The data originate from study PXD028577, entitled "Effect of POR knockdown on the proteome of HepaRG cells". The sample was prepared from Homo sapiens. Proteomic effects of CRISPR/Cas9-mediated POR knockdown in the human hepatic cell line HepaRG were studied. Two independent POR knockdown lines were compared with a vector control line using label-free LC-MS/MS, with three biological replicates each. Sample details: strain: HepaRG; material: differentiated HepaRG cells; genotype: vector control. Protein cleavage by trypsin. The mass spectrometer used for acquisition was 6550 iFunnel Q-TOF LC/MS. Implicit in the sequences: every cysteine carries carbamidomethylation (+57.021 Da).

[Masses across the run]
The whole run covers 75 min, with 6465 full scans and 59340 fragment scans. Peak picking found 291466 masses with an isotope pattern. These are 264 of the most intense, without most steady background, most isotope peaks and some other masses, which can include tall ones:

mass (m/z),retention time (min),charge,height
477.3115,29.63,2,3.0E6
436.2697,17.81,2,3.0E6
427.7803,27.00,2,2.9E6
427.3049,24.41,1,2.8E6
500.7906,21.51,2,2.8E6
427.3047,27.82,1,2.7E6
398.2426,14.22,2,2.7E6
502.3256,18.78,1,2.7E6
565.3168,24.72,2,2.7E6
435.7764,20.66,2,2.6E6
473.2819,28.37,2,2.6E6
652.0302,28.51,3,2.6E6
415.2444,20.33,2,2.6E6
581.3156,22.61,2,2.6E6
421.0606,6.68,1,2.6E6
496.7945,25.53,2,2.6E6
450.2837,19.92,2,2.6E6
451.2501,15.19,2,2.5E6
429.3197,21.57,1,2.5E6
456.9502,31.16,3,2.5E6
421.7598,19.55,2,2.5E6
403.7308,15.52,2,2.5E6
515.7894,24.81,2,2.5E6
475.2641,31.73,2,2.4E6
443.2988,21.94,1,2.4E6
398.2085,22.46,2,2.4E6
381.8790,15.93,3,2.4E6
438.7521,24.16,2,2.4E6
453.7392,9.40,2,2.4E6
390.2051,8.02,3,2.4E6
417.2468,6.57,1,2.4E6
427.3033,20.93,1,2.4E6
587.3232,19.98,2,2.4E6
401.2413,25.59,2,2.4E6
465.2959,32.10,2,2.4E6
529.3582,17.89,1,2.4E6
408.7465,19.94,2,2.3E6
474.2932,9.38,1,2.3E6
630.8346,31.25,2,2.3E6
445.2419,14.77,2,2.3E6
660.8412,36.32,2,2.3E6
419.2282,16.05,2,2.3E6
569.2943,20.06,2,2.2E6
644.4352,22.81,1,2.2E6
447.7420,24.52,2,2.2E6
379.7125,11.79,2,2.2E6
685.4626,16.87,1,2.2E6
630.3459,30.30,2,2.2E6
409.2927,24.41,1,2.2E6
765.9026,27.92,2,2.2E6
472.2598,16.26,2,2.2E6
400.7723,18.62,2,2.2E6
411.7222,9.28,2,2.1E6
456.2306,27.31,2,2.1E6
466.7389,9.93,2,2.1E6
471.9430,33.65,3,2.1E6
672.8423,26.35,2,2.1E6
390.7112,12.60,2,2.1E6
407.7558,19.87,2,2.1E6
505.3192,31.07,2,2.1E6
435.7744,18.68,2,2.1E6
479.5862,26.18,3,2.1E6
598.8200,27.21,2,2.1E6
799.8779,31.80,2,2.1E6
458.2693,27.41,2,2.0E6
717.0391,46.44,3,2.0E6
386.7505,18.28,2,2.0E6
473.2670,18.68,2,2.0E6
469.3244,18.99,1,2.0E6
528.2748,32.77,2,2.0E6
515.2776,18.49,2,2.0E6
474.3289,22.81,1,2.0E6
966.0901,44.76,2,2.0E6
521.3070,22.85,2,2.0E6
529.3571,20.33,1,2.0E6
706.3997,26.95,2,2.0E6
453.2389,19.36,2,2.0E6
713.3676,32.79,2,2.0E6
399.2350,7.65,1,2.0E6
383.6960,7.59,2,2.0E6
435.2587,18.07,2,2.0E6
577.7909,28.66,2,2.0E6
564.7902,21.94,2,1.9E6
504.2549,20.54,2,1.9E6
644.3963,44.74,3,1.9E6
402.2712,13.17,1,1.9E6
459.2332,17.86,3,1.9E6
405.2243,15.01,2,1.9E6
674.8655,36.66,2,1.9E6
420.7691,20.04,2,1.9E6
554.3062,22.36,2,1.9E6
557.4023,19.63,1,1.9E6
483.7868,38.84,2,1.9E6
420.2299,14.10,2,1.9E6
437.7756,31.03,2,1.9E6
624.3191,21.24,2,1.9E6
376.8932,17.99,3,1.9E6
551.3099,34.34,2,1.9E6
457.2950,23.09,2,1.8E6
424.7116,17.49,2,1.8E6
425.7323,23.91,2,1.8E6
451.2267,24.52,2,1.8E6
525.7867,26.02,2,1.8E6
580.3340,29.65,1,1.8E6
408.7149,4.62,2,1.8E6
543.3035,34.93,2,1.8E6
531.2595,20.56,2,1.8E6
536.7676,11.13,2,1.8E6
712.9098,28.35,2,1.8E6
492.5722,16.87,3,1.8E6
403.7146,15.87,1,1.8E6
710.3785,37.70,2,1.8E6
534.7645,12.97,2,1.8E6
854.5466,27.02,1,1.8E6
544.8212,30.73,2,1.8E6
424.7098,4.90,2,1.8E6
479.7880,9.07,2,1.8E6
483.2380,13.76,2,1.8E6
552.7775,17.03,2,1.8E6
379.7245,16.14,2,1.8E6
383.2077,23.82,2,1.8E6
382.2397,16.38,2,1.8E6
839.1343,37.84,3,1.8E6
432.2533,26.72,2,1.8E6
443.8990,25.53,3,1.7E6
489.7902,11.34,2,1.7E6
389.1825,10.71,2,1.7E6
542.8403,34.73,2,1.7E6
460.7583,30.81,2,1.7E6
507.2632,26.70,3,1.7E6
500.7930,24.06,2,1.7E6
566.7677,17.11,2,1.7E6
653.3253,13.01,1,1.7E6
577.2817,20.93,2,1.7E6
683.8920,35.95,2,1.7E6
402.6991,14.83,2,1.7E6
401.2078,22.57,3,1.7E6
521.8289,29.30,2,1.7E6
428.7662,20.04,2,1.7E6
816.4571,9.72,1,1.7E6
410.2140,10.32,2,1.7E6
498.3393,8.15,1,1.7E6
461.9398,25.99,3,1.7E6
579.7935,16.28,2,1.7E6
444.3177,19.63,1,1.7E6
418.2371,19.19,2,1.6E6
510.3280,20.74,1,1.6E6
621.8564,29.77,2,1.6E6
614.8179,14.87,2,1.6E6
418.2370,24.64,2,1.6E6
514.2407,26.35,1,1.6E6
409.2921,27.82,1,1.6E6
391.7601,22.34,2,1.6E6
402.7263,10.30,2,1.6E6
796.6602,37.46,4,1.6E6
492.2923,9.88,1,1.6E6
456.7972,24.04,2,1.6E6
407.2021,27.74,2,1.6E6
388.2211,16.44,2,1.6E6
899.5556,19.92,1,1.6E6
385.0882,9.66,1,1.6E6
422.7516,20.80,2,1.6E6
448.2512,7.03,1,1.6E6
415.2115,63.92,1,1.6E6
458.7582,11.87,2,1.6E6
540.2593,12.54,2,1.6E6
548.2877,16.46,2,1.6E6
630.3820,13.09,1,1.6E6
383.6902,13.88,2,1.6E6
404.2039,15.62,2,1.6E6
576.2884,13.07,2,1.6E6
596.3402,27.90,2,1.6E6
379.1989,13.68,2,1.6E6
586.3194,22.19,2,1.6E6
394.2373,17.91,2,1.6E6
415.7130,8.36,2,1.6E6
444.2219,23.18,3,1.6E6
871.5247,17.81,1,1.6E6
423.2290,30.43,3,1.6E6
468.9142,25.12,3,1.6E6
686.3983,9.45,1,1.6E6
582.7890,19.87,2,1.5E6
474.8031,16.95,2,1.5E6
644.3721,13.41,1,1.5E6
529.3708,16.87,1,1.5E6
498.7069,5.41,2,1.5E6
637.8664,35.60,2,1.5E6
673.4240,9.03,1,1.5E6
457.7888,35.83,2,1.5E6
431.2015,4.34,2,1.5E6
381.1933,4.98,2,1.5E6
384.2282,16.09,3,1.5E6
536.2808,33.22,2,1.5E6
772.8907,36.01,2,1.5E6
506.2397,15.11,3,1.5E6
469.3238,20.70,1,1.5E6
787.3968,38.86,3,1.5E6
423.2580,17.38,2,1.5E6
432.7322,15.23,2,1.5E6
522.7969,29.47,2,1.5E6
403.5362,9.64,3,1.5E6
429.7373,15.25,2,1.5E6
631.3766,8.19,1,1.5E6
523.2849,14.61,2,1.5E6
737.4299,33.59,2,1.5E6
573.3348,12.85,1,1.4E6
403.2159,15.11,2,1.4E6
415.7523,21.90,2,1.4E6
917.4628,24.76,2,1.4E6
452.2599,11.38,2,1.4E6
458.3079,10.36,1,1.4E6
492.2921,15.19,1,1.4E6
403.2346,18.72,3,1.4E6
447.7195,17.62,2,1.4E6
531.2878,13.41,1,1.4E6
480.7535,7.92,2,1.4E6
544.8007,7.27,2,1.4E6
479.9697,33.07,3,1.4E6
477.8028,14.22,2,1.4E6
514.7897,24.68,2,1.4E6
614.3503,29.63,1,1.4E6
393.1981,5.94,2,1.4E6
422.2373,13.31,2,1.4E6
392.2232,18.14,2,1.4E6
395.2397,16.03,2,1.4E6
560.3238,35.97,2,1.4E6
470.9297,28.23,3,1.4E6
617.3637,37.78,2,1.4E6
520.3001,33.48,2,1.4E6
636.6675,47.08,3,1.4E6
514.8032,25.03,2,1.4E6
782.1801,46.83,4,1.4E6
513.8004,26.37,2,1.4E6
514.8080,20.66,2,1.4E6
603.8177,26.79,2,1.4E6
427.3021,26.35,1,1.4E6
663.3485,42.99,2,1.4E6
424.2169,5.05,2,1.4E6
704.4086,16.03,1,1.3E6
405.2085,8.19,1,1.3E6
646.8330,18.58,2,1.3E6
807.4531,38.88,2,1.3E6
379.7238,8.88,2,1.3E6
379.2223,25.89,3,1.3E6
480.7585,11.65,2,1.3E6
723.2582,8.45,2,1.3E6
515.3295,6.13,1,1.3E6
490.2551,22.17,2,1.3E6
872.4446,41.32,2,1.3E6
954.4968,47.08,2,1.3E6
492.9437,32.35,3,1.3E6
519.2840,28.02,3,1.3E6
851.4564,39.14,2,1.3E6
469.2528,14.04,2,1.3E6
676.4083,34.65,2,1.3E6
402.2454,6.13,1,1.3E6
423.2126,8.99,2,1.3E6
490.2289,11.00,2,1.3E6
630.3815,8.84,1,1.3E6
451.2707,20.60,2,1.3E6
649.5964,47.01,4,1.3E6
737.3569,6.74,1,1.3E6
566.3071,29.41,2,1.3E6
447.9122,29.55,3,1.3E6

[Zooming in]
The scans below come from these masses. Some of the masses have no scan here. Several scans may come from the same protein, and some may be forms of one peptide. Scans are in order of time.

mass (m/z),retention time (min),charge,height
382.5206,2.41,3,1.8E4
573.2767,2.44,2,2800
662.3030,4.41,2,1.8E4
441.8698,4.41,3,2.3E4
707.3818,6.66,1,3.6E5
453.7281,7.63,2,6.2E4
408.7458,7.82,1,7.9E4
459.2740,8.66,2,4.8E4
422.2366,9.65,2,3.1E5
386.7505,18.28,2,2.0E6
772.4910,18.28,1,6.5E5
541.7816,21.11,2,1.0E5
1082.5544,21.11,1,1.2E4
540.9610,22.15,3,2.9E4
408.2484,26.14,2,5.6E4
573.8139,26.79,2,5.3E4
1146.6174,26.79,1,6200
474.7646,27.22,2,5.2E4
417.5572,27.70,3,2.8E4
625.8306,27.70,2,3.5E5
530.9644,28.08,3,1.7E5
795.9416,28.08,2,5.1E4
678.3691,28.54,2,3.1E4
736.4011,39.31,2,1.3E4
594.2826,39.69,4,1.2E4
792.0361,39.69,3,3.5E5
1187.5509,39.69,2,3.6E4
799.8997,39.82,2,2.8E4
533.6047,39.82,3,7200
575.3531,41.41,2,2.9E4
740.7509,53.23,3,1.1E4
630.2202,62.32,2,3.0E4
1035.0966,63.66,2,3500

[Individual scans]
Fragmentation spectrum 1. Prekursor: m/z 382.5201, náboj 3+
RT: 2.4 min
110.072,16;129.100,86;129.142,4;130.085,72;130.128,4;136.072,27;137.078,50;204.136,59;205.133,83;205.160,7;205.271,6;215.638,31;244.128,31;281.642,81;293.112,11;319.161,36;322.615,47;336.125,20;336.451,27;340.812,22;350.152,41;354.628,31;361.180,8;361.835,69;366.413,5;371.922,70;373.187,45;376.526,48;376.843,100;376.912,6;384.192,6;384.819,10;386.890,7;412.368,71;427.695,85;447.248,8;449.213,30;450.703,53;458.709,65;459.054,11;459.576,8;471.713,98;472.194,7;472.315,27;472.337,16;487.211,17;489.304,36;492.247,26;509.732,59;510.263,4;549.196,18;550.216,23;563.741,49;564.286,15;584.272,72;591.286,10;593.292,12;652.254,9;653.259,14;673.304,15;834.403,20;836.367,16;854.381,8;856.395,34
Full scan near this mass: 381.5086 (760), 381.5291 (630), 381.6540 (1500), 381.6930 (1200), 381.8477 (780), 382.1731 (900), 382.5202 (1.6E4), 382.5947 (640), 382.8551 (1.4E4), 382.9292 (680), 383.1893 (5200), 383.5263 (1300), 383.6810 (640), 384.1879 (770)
Peak assignments: 376.84 prec-NH3(3+) | 471.71 b7(2+) | 427.70 y7(2+) | 281.64 y5(2+) | 584.27 b4 | 130.09 y1-NH3 | 204.14 y2 | 350.15 b5(2+) | 319.16 y3 | 836.37 y7-H2O | 673.30 y6-H2O | 854.38 y7 | 447.25 y4
Putative IDs:
1. YKYEDKDGK, very strong

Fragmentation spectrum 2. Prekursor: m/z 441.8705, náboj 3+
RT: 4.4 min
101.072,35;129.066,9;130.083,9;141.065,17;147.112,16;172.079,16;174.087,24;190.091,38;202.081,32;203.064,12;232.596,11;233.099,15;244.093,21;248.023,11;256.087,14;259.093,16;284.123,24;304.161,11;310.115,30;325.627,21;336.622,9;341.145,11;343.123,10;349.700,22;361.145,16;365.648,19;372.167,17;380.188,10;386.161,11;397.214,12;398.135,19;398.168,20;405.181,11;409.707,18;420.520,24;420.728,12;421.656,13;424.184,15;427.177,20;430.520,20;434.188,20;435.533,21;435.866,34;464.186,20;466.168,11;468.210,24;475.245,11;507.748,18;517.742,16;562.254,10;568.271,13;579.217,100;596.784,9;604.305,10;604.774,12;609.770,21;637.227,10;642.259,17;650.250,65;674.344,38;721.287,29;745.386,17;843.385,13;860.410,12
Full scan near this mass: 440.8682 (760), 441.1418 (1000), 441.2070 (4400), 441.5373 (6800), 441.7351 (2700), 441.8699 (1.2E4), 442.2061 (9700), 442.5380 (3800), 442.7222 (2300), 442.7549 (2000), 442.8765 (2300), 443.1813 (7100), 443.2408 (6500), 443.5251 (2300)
Peak assignments: 579.22 b6 | 650.25 b7 | 674.34 y6 | 101.07 immonium Q | 435.87 prec-H2O(3+) | 310.12 b3 | 721.29 b8 | 244.09 int(GDA) | 325.63 b7(2+) | 464.19 b5 | 507.75 y10(2+) | 745.39 y7 | 361.15 b8(2+) | 147.11 y1 | 843.39 y8-NH3 | 860.41 y8 | 232.60 b5(2+) | 341.15 int(PGDA) | 475.25 y4
Putative IDs:
1. HGDPGDAAQQEAK, very strong

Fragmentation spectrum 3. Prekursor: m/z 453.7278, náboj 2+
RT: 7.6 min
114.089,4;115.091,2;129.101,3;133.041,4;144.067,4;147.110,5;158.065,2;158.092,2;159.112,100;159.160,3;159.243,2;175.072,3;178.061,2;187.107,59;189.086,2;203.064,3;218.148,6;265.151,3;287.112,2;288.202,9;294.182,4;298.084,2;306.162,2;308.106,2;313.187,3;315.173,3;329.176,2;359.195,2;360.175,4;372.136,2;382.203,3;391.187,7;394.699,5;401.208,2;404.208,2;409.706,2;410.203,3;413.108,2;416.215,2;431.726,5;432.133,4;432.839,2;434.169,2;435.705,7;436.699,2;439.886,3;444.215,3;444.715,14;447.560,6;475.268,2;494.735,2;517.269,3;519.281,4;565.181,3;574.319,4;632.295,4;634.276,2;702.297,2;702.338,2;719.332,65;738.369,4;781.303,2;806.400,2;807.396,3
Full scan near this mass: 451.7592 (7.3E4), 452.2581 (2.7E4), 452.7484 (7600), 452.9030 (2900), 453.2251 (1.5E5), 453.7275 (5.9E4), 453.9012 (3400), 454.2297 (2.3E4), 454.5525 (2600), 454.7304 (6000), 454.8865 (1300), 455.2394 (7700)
Peak assignments: nothing assigned
Putative IDs: unidentified

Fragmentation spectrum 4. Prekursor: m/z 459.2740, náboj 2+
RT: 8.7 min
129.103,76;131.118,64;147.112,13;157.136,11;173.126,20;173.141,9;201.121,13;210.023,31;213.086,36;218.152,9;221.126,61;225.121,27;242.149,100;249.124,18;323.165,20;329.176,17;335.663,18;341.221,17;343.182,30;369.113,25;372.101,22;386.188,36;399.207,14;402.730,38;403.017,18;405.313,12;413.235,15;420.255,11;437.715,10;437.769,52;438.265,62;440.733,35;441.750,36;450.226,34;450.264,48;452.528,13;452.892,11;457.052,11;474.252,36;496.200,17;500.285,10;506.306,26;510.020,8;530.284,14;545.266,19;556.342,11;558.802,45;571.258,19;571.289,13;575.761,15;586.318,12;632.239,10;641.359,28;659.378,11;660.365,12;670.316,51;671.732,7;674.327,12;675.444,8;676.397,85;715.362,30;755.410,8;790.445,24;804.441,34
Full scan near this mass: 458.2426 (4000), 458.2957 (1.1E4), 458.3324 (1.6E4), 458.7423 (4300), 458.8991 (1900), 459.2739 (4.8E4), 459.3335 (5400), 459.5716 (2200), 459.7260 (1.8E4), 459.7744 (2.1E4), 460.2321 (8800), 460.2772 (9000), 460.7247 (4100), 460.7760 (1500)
Peak assignments: 242.15 b2 | 676.40 y6 | 129.10 y1-H2O | 450.26 prec-H2O(2+) | 402.73 y7(2+) | 225.12 b2-NH3 | 329.18 b3 | 201.12 y2-NH3 | 147.11 y1 | 659.38 y6-NH3 | 500.29 b4 | 218.15 y2
Putative IDs:
1. LQSK[Carbamyl]VTAK, moderate

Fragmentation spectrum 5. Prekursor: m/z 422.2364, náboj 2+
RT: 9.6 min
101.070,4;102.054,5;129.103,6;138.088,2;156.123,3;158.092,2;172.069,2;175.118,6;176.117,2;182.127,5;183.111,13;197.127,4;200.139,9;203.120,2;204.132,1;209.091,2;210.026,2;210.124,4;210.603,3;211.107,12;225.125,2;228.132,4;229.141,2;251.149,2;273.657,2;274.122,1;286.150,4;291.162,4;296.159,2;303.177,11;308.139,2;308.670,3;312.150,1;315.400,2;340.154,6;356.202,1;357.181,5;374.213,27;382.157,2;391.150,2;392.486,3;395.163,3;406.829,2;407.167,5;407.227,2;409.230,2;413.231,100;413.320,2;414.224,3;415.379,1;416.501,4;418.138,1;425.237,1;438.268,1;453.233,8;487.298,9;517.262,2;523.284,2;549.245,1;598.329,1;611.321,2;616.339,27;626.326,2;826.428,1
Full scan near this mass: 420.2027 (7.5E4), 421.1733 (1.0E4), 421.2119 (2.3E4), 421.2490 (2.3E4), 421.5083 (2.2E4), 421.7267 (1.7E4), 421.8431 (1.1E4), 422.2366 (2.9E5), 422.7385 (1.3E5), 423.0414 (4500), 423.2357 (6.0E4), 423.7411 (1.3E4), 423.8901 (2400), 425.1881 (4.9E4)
Peak assignments: 413.23 prec-H2O(2+) | 616.34 y5 | 374.21 y3 | 211.11 b2-NH3 | 303.18 y2 | 200.14 a2 | 487.30 y4 | 453.23 b4-NH3 | 175.12 y1 | 340.15 b3-NH3 | 357.18 b3 | 102.05 immonium E | 228.13 b2 | 210.12 b2-H2O | 101.07 a1 | 286.15 y2-NH3 | 308.67 y5(2+) | 523.28 b5-H2O | 158.09 y1-NH3 | 356.20 y3-H2O | 598.33 y5-H2O
Putative IDs:
1. QVEIAQR, very strong

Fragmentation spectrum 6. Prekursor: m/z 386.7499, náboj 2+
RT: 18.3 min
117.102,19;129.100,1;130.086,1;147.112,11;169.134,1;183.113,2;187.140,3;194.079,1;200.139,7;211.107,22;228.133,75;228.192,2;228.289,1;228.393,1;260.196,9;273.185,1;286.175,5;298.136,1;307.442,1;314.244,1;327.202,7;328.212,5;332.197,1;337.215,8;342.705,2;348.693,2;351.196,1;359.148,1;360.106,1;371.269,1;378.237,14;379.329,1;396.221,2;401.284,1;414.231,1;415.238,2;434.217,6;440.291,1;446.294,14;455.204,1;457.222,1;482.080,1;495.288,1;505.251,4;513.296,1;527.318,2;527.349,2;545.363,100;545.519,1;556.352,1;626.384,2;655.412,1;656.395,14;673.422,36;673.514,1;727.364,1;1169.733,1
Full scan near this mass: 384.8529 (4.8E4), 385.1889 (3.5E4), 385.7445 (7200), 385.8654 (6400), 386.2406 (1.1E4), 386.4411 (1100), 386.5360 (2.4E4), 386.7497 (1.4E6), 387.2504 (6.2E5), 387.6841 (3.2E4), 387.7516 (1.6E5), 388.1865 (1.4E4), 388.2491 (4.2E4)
Peak assignments: 545.36 y5 | 228.13 b2 | 673.42 y6 | 211.11 b2-NH3 | 656.40 y6-NH3 | 446.29 y4 | 378.24 prec-NH3(2+) | 147.11 y1 | 260.20 y2 | 337.22 y6(2+) | 200.14 a2 | 327.20 b3 | 328.21 y6-H2O(2+) | 286.18 int(VSV) | 396.22 b4-H2O | 626.38 b6 | 527.35 y5-H2O | 655.41 y6-H2O | 130.09 y1-NH3 | 129.10 y1-H2O | 273.19 y5(2+) | 414.23 b4 | 513.30 b5 | 495.29 b5-H2O
Putative IDs:
1. VQVSVLK, very strong

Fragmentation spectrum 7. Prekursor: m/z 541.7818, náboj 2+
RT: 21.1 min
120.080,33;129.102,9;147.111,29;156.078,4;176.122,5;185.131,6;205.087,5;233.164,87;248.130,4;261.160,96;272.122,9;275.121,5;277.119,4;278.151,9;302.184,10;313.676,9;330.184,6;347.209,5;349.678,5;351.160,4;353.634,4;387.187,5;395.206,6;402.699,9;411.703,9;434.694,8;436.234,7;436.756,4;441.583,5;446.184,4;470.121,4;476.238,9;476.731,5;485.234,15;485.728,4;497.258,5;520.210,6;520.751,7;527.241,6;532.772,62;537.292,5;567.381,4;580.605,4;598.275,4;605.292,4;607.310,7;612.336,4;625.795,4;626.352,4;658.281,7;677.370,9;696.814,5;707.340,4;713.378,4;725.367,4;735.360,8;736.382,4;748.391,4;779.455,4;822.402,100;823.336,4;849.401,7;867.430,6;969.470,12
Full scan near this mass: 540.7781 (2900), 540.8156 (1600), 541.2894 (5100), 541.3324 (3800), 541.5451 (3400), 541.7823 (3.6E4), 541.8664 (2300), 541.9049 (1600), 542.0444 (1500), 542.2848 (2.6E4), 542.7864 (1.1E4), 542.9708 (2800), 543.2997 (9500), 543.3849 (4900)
Peak assignments: 822.40 y7 | 261.16 b2 | 233.16 a2 | 532.77 prec-H2O(2+) | 120.08 immonium F | 147.11 y1 | 485.23 y8(2+) | 969.47 y8 | 129.10 y1-H2O | 278.15 y2 | 402.70 y7-H2O(2+) | 411.70 y7(2+) | 476.24 y8-H2O(2+) | 735.36 y6 | 607.31 y5 | 330.18 b3-H2O | 476.73 y8-NH3(2+) | 605.29 b5 | 446.18 int(SQET)
Putative IDs:
1. LFSQETVMK, very strong

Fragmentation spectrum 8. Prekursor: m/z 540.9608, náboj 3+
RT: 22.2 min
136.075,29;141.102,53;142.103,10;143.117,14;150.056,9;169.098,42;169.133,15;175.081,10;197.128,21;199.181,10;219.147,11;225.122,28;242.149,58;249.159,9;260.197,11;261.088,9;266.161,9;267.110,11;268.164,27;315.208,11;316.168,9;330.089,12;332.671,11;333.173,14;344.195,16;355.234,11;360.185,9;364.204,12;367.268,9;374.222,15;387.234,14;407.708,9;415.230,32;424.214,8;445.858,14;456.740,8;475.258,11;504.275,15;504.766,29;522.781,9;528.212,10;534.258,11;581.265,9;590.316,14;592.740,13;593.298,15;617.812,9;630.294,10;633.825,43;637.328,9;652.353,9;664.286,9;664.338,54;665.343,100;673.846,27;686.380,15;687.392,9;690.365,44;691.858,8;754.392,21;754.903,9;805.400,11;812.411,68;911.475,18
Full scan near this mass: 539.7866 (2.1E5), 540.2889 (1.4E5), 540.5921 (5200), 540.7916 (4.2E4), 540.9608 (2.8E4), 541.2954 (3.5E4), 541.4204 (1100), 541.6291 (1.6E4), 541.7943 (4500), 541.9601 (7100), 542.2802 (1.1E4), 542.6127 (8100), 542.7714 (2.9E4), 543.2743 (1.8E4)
Peak assignments: nothing assigned
Putative IDs: not identified

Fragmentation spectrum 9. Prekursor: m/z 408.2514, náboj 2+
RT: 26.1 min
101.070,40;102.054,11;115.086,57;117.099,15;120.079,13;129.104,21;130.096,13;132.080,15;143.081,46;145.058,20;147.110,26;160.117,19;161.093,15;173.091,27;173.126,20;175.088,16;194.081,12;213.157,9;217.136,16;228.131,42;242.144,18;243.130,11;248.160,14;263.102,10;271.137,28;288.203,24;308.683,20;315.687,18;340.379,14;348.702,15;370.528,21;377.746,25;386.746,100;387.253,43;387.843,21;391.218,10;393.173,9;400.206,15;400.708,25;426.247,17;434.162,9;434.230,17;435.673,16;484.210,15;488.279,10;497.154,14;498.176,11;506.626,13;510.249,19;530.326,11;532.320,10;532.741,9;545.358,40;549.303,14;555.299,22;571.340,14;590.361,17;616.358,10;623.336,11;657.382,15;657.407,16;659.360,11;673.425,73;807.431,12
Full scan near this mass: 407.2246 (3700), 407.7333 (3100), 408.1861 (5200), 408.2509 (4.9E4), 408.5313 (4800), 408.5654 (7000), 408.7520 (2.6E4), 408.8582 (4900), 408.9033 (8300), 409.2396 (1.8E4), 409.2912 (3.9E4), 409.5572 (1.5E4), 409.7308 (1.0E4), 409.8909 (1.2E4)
Peak assignments: nothing assigned
Putative IDs: no reliable match

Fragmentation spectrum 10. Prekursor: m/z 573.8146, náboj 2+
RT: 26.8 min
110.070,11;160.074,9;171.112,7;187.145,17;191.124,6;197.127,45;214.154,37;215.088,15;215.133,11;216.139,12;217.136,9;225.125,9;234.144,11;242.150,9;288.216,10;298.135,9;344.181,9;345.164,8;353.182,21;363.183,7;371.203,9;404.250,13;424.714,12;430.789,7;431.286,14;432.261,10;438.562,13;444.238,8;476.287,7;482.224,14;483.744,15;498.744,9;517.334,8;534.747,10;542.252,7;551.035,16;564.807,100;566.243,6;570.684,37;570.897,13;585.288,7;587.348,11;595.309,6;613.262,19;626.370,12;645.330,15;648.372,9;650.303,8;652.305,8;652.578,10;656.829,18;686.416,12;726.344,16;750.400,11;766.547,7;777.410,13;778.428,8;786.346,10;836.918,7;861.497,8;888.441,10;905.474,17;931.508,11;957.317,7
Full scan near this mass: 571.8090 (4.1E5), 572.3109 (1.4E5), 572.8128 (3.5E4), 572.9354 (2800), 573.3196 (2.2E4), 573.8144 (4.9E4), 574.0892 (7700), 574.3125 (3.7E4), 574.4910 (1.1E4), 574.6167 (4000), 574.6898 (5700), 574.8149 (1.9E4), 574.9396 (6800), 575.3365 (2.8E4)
Peak assignments: 564.81 prec-H2O(2+) | 214.15 a2 | 353.18 b3-NH3 | 613.26 b5-NH3 | 905.47 y8 | 726.34 b6-NH3 | 482.22 b4-NH3 | 777.41 y7 | 404.25 y4 | 234.14 y2 | 888.44 y8-NH3 | 225.13 b2-NH3 | 648.37 y6 | 242.15 b2 | 517.33 y5 | 444.24 y8-H2O(2+)
Putative IDs:
1. QLQEMLGLSK, very strong

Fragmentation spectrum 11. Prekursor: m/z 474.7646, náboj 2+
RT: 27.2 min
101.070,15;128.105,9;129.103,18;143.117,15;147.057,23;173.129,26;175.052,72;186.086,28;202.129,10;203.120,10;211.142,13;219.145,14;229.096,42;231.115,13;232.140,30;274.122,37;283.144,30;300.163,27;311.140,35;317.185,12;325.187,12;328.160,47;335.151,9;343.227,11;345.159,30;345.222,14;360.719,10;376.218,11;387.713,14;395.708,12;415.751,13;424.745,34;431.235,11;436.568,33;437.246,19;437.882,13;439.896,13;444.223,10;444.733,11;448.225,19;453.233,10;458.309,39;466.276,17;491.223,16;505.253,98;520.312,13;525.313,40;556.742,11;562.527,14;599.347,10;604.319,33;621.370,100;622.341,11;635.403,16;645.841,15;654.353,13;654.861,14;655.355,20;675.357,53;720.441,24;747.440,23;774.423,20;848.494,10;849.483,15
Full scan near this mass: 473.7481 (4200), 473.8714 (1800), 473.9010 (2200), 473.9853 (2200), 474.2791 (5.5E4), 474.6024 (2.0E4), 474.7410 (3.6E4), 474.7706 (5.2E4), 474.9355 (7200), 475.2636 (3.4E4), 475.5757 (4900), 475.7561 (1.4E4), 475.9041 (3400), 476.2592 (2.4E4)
Peak assignments: 621.37 y5 | 328.16 b3 | 229.10 b2 | 458.31 y4 | 311.14 b3-NH3 | 424.75 y7(2+) | 604.32 b5 | 232.14 y2 | 300.16 a3 | 720.44 y6 | 774.42 b7 | 491.22 b4 | 101.07 immonium Q | 345.22 y3 | 360.72 y6(2+) | 848.49 y7
Putative IDs:
1. [Carbamyl]-GQVYILGR, strong

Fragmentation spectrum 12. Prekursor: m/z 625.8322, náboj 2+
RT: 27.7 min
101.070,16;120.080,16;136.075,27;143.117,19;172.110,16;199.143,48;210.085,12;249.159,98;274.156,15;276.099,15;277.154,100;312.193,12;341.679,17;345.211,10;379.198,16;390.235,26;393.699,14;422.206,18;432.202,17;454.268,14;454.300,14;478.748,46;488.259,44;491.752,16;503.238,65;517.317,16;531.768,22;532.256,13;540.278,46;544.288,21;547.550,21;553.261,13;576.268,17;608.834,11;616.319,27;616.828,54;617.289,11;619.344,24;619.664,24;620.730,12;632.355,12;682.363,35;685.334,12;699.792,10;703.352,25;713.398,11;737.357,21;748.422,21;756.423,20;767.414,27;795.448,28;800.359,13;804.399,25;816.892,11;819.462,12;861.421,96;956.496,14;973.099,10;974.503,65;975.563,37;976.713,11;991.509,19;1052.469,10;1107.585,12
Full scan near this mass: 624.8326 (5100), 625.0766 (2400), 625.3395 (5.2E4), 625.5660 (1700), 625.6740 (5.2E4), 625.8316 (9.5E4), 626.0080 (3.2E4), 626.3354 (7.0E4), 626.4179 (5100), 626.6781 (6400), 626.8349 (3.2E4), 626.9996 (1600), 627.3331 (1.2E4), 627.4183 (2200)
Peak assignments: 277.15 b2 | 249.16 a2 | 861.42 y8 | 974.50 y9 | 503.24 y4 | 616.83 prec-H2O(2+) | 478.75 y9-H2O(2+) | 975.56 b9 | 616.32 y5 | 136.08 immonium Y | 390.24 b3 | 703.35 y6 | 804.40 y7 | 748.42 b7 | 422.21 y8-H2O(2+) | 432.20 y3 | 276.10 y2 | 393.70 y7-H2O(2+) | 956.50 y9-H2O | 819.46 b8 | 685.33 y6-H2O
Putative IDs:
1. YLLGTSLARPC, very strong

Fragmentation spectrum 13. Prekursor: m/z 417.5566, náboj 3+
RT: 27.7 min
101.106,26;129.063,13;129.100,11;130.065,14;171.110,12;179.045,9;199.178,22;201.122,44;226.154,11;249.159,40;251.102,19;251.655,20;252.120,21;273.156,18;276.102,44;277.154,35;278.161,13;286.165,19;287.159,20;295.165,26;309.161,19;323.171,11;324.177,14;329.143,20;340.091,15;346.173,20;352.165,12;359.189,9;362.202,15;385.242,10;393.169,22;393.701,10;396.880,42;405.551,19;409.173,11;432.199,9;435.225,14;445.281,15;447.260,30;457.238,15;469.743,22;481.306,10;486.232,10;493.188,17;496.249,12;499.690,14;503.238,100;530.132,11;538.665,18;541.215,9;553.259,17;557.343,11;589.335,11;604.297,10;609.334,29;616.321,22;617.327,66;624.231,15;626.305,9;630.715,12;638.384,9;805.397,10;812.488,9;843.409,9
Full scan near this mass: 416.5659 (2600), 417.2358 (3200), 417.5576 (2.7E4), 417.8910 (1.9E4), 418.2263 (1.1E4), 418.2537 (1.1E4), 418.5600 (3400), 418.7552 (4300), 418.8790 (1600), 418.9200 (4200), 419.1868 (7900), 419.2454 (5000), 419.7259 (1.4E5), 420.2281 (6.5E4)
Same neutral mass as scan 12, at another charge and at about the same time. Shared peaks include scan 12's b2, y2, y3, y4 and y5.
Peak assignments: 503.24 y4 | 617.33 b6-H2O | 276.10 y2 | 249.16 a2 | 277.15 b2 | 447.26 b4 | 616.32 y5 | 252.12 y4(2+) | 393.70 y7-H2O(2+) | 385.24 int(LLGT) | 359.19 int(LGTS) | 843.41 y8-H2O | 179.05 y1 | 432.20 y3
Putative IDs:
1. YLLGTSLARPC, very strong

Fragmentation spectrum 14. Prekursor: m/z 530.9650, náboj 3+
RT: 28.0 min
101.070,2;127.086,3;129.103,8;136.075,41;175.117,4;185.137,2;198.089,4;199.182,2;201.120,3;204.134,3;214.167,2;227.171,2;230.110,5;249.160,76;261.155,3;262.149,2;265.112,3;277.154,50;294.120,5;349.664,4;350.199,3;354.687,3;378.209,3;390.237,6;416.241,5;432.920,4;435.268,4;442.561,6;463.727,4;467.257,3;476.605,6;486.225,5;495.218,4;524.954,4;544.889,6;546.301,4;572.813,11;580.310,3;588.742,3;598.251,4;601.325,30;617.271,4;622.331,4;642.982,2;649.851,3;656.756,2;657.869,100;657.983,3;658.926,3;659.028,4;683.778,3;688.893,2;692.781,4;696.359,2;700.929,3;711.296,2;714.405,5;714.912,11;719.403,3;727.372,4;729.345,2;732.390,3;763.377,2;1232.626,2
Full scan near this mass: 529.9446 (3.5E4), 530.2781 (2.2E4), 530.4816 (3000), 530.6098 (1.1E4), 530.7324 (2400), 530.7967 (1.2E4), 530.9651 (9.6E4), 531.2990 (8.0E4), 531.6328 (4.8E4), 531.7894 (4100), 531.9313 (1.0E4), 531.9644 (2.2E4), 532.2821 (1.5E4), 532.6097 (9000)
Peak assignments: 657.87 y12(2+) | 249.16 a2 | 277.15 b2 | 136.08 immonium Y | 601.33 y11(2+) | 572.81 y10(2+) | 390.24 b3 | 476.61 y13(3+) | 714.41 y13(2+) | 175.12 y1 | 524.95 prec-H2O(3+) | 201.12 int(SL) | 378.21 y6-NH3(2+) | 1232.63 b11
Putative IDs:
1. YLLGTSLARPCIAR, strong

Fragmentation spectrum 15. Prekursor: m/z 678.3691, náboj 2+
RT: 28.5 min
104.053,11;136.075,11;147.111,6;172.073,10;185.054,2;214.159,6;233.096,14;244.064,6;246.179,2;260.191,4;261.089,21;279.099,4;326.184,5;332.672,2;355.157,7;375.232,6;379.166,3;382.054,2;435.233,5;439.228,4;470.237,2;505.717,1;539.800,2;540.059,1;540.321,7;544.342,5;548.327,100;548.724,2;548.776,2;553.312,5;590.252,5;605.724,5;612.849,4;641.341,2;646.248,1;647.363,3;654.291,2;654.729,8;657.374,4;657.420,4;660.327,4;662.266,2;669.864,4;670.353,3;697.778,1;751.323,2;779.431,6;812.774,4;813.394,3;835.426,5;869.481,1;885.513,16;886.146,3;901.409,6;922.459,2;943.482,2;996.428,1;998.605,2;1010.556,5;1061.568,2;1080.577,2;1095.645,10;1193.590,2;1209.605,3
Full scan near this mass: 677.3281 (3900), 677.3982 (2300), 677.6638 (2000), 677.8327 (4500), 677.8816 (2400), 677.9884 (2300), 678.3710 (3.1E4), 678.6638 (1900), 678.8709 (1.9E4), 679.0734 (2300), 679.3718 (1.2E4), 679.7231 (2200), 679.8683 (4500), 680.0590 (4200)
Peak assignments: 548.33 y10(2+) | 261.09 b2 | 885.51 y8 | 233.10 a2 | 104.05 immonium M | 1095.65 y10 | 147.11 y1 | 544.34 y5 | 669.86 prec-NH3(2+) | 439.23 int(PLNN) | 657.42 y6 | 612.85 y11(2+) | 1209.61 b11 | 998.61 y9 | 246.18 y2
Putative IDs:
1. MEPLNNLQVAVK, very strong

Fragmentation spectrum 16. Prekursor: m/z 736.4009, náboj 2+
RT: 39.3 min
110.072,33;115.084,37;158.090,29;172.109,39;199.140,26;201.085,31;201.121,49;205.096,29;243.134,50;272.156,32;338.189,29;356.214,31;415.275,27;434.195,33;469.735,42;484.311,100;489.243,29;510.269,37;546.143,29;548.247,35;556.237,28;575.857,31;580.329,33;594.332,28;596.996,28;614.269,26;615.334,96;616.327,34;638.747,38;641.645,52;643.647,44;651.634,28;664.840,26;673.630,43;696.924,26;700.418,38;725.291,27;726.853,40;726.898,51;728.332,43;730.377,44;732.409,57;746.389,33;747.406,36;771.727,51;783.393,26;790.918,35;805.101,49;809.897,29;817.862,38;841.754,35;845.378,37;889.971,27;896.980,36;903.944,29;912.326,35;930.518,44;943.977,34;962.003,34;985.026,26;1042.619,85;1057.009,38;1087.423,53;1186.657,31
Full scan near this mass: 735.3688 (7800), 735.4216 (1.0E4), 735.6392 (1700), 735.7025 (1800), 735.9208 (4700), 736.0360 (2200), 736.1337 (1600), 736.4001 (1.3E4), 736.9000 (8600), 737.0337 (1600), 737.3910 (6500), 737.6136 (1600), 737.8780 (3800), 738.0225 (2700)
Peak assignments: 615.33 y12(2+) | 243.13 b2 | 930.52 y9 | 746.39 y7 | 356.21 b3 | 158.09 y1-NH3
Putative IDs:
1. LELGEALALGSGWR, strong

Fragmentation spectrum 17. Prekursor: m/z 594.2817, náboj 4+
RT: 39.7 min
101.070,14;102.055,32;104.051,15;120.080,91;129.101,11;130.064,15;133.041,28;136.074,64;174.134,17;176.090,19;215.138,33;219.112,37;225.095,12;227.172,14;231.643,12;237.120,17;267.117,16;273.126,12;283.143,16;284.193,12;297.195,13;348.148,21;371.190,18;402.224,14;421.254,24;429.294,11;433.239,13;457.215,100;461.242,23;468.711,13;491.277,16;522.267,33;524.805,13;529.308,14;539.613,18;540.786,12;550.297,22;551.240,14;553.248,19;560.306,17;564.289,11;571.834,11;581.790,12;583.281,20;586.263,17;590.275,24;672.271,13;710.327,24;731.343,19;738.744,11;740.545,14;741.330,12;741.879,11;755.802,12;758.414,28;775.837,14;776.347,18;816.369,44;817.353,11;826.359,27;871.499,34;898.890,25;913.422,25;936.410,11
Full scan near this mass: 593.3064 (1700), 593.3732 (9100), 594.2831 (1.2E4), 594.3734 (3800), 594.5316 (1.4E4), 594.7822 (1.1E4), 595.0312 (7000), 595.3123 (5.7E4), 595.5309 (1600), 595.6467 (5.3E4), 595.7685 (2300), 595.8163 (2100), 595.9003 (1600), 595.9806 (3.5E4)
Peak assignments: 120.08 immonium F | 136.07 immonium Y | 219.11 b2 | 102.06 immonium E | 133.04 immonium C(cam) | 826.36 y13(2+) | 898.89 y14-H2O(2+) | 710.33 y5 | 421.25 y3 | 461.24 b4 | 550.30 y4 | 348.15 b3 | 560.31 b5 | 551.24 y13(3+) | 775.84 y12(2+) | 433.24 a4 | 468.71 y7(2+) | 817.35 y13-H2O(2+) | 936.41 y7
Putative IDs:
1. FAELVYTGFWHSPECEFVR, very strong

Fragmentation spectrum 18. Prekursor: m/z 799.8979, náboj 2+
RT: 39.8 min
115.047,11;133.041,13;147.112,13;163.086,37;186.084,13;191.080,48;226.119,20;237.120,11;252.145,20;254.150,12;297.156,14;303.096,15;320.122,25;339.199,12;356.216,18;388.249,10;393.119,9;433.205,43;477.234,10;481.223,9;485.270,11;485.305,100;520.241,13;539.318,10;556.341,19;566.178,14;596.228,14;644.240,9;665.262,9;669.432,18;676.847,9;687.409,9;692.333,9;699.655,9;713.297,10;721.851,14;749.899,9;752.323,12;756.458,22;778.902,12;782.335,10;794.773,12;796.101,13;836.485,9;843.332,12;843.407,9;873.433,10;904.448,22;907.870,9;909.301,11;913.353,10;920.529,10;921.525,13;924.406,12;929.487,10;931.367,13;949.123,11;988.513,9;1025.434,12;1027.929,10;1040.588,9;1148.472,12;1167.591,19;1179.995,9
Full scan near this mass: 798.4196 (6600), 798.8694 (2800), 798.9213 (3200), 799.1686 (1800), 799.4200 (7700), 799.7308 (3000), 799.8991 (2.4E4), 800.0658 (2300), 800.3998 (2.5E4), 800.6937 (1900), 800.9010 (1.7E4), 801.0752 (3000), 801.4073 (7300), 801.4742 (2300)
Peak assignments: 485.31 y4 | 191.08 b1 | 433.21 b3 | 163.09 a1 | 320.12 b2 | 756.46 y7 | 556.34 y5 | 669.43 y6 | 297.16 int(APQ) | 133.04 immonium C(cam) | 520.24 b4 | 147.11 y1 | 843.33 b6 | 1025.43 b8-H2O | 339.20 int(PQI) | 388.25 y3 | 539.32 y5-NH3
Putative IDs:
1. [Carbamyl]-FELSCYSLAPQIK, strong

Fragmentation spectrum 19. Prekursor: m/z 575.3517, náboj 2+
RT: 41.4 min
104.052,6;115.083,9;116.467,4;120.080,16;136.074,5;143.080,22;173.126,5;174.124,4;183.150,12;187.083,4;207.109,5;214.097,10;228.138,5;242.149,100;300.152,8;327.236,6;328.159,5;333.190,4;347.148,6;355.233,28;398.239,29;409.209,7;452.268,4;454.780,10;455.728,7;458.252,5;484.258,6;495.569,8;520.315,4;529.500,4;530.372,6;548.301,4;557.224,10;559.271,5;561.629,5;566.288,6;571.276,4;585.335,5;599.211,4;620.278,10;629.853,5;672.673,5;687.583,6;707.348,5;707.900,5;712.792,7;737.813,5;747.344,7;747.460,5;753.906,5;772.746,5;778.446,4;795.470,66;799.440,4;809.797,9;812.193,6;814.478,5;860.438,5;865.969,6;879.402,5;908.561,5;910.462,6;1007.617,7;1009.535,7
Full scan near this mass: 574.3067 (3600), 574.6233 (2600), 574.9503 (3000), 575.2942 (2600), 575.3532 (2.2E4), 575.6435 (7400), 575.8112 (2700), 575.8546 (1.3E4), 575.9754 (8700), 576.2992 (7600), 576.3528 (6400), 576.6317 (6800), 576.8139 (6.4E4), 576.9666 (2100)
Peak assignments: 242.15 b2 | 795.47 y7 | 398.24 y7(2+) | 355.23 b3 | 143.08 b1 | 454.78 y8(2+) | 1007.62 y9 | 327.24 a3 | 908.56 y8 | 585.34 y5 | 778.45 y7-NH3
Putative IDs:
1. [Carbamyl]-VVLPIEAPIR, very weak

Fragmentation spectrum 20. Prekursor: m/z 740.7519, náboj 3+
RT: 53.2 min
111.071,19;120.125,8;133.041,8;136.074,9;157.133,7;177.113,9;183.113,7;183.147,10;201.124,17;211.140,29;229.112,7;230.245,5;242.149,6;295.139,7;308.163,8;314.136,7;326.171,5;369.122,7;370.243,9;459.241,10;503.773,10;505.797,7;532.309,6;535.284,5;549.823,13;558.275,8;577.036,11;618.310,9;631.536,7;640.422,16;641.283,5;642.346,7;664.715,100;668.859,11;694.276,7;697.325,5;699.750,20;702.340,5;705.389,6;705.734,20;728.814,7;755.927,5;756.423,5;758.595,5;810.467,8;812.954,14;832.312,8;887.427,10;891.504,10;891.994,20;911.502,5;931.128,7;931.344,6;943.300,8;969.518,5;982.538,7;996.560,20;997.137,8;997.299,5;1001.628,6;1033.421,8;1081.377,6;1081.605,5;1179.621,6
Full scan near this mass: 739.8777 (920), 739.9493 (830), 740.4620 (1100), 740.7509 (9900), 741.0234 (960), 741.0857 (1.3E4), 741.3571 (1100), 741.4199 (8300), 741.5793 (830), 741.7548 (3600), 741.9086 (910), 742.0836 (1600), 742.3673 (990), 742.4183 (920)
Peak assignments: 996.56 y18(2+) | 201.12 a2 | 891.50 y16(2+) | 308.16 b3-H2O | 982.54 y8 | 229.11 b2 | 705.39 y12(2+) | 756.42 y13(2+) 13C | 911.50 y7 | 326.17 b3 | 755.93 y13(2+) | 535.28 y9(2+)
Putative IDs:
1. EVPLSALTNILSAQLISHWK, strong

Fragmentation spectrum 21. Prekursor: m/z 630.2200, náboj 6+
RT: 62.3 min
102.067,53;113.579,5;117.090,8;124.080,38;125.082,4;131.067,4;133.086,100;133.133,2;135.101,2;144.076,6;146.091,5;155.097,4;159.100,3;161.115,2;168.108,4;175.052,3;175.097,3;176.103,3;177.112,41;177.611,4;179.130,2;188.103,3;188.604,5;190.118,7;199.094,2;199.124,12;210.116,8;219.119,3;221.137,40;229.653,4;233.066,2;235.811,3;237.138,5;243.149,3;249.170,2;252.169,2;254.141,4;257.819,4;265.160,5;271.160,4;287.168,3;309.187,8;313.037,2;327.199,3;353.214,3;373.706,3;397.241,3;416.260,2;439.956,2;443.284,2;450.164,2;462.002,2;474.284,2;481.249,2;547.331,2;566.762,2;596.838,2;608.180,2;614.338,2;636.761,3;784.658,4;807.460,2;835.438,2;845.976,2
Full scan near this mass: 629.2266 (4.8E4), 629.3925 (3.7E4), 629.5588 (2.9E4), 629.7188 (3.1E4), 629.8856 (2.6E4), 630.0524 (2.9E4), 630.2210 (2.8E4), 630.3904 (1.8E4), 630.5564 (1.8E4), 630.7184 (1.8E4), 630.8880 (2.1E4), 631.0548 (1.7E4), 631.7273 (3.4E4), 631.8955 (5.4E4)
Peak assignments: nothing assigned
Putative IDs: unidentified

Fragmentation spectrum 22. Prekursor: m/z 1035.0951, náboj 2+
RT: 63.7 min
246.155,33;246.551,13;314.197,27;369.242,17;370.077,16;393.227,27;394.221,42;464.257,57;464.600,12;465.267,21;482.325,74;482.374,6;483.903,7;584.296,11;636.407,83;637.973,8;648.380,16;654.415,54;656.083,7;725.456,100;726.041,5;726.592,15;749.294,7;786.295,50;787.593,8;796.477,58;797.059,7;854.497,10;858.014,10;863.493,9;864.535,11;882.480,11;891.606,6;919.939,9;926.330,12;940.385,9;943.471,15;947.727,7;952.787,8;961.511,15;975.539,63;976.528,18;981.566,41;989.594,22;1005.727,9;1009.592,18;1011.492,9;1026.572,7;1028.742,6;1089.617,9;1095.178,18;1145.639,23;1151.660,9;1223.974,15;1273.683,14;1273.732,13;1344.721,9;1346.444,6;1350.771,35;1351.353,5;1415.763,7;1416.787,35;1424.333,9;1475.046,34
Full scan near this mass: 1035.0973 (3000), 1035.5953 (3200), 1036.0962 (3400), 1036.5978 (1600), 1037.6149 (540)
Peak assignments: 725.46 b7 | 636.41 b6-H2O | 482.33 b4 | 975.54 y10 | 796.48 b8 | 464.26 y4 | 654.42 b6 | 981.57 b10 | 1350.77 b14 | 246.16 y2 | 393.23 y3 | 1145.64 y12 | 369.24 b3 | 648.38 y6 | 1273.68 y13 | 1151.66 b12 | 1344.72 y14 | 1415.76 y15 | 1026.57 prec-NH3(2+)
Putative IDs:
1. [Carbamyl]-VIILTAAAQGIGQAAALAFAR, strong

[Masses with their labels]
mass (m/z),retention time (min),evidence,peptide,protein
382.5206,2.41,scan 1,YKYEDKDGK,AKR7A2 (or a close relative)
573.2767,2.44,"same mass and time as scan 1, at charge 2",YKYEDKDGK,AKR7A2 (or a close relative)
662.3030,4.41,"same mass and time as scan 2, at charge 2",HGDPGDAAQQEAK,PDCD5
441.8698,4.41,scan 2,HGDPGDAAQQEAK,PDCD5
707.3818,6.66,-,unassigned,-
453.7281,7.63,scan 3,unassigned,-
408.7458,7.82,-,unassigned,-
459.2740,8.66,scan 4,LQSK[Carbamyl]VTAK (uncertain),"ASS1, if the peptide is right"
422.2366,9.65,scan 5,QVEIAQR,ASS1
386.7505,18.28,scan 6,VQVSVLK,ASS1
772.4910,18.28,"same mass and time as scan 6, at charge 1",VQVSVLK,ASS1
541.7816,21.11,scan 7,LFSQETVMK,APMAP
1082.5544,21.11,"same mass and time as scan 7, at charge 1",LFSQETVMK,APMAP
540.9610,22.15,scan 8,unassigned,-
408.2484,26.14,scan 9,unassigned,-
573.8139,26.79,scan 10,QLQEMLGLSK,SEC23A
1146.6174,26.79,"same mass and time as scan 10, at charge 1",QLQEMLGLSK,SEC23A
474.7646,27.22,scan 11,[Carbamyl]-GQVYILGR,ASS1
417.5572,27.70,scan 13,YLLGTSLARPC,ASS1
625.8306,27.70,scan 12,YLLGTSLARPC,ASS1
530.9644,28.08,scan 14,YLLGTSLARPCIAR,ASS1
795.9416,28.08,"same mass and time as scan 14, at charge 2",YLLGTSLARPCIAR,ASS1
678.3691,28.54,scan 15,MEPLNNLQVAVK,AP2B1 (or a close relative)
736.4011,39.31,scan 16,LELGEALALGSGWR,NUDT16
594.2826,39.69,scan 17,FAELVYTGFWHSPECEFVR,ASS1
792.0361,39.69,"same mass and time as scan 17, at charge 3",FAELVYTGFWHSPECEFVR,ASS1
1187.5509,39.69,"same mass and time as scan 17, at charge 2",FAELVYTGFWHSPECEFVR,ASS1
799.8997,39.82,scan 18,[Carbamyl]-FELSCYSLAPQIK,ASS1
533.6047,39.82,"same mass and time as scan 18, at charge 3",[Carbamyl]-FELSCYSLAPQIK,ASS1
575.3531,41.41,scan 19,[Carbamyl]-VVLPIEAPIR (only a guess),"MT-CO2, if the peptide is right"
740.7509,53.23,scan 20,EVPLSALTNILSAQLISHWK,SERPINE1
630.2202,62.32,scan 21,unassigned,-
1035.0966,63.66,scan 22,[Carbamyl]-VIILTAAAQGIGQAAALAFAR,BDH2

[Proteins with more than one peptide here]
- Scans 5, 6, 11, 12, 13, 14, 17 and 18: 7 peptides of Argininosuccinate synthase (ASS1, P00966). These scans cover residues 87-100, 102-108, 128-140, 317-335 and 349-363 of its 412 residues. Scan 4 may belong here too.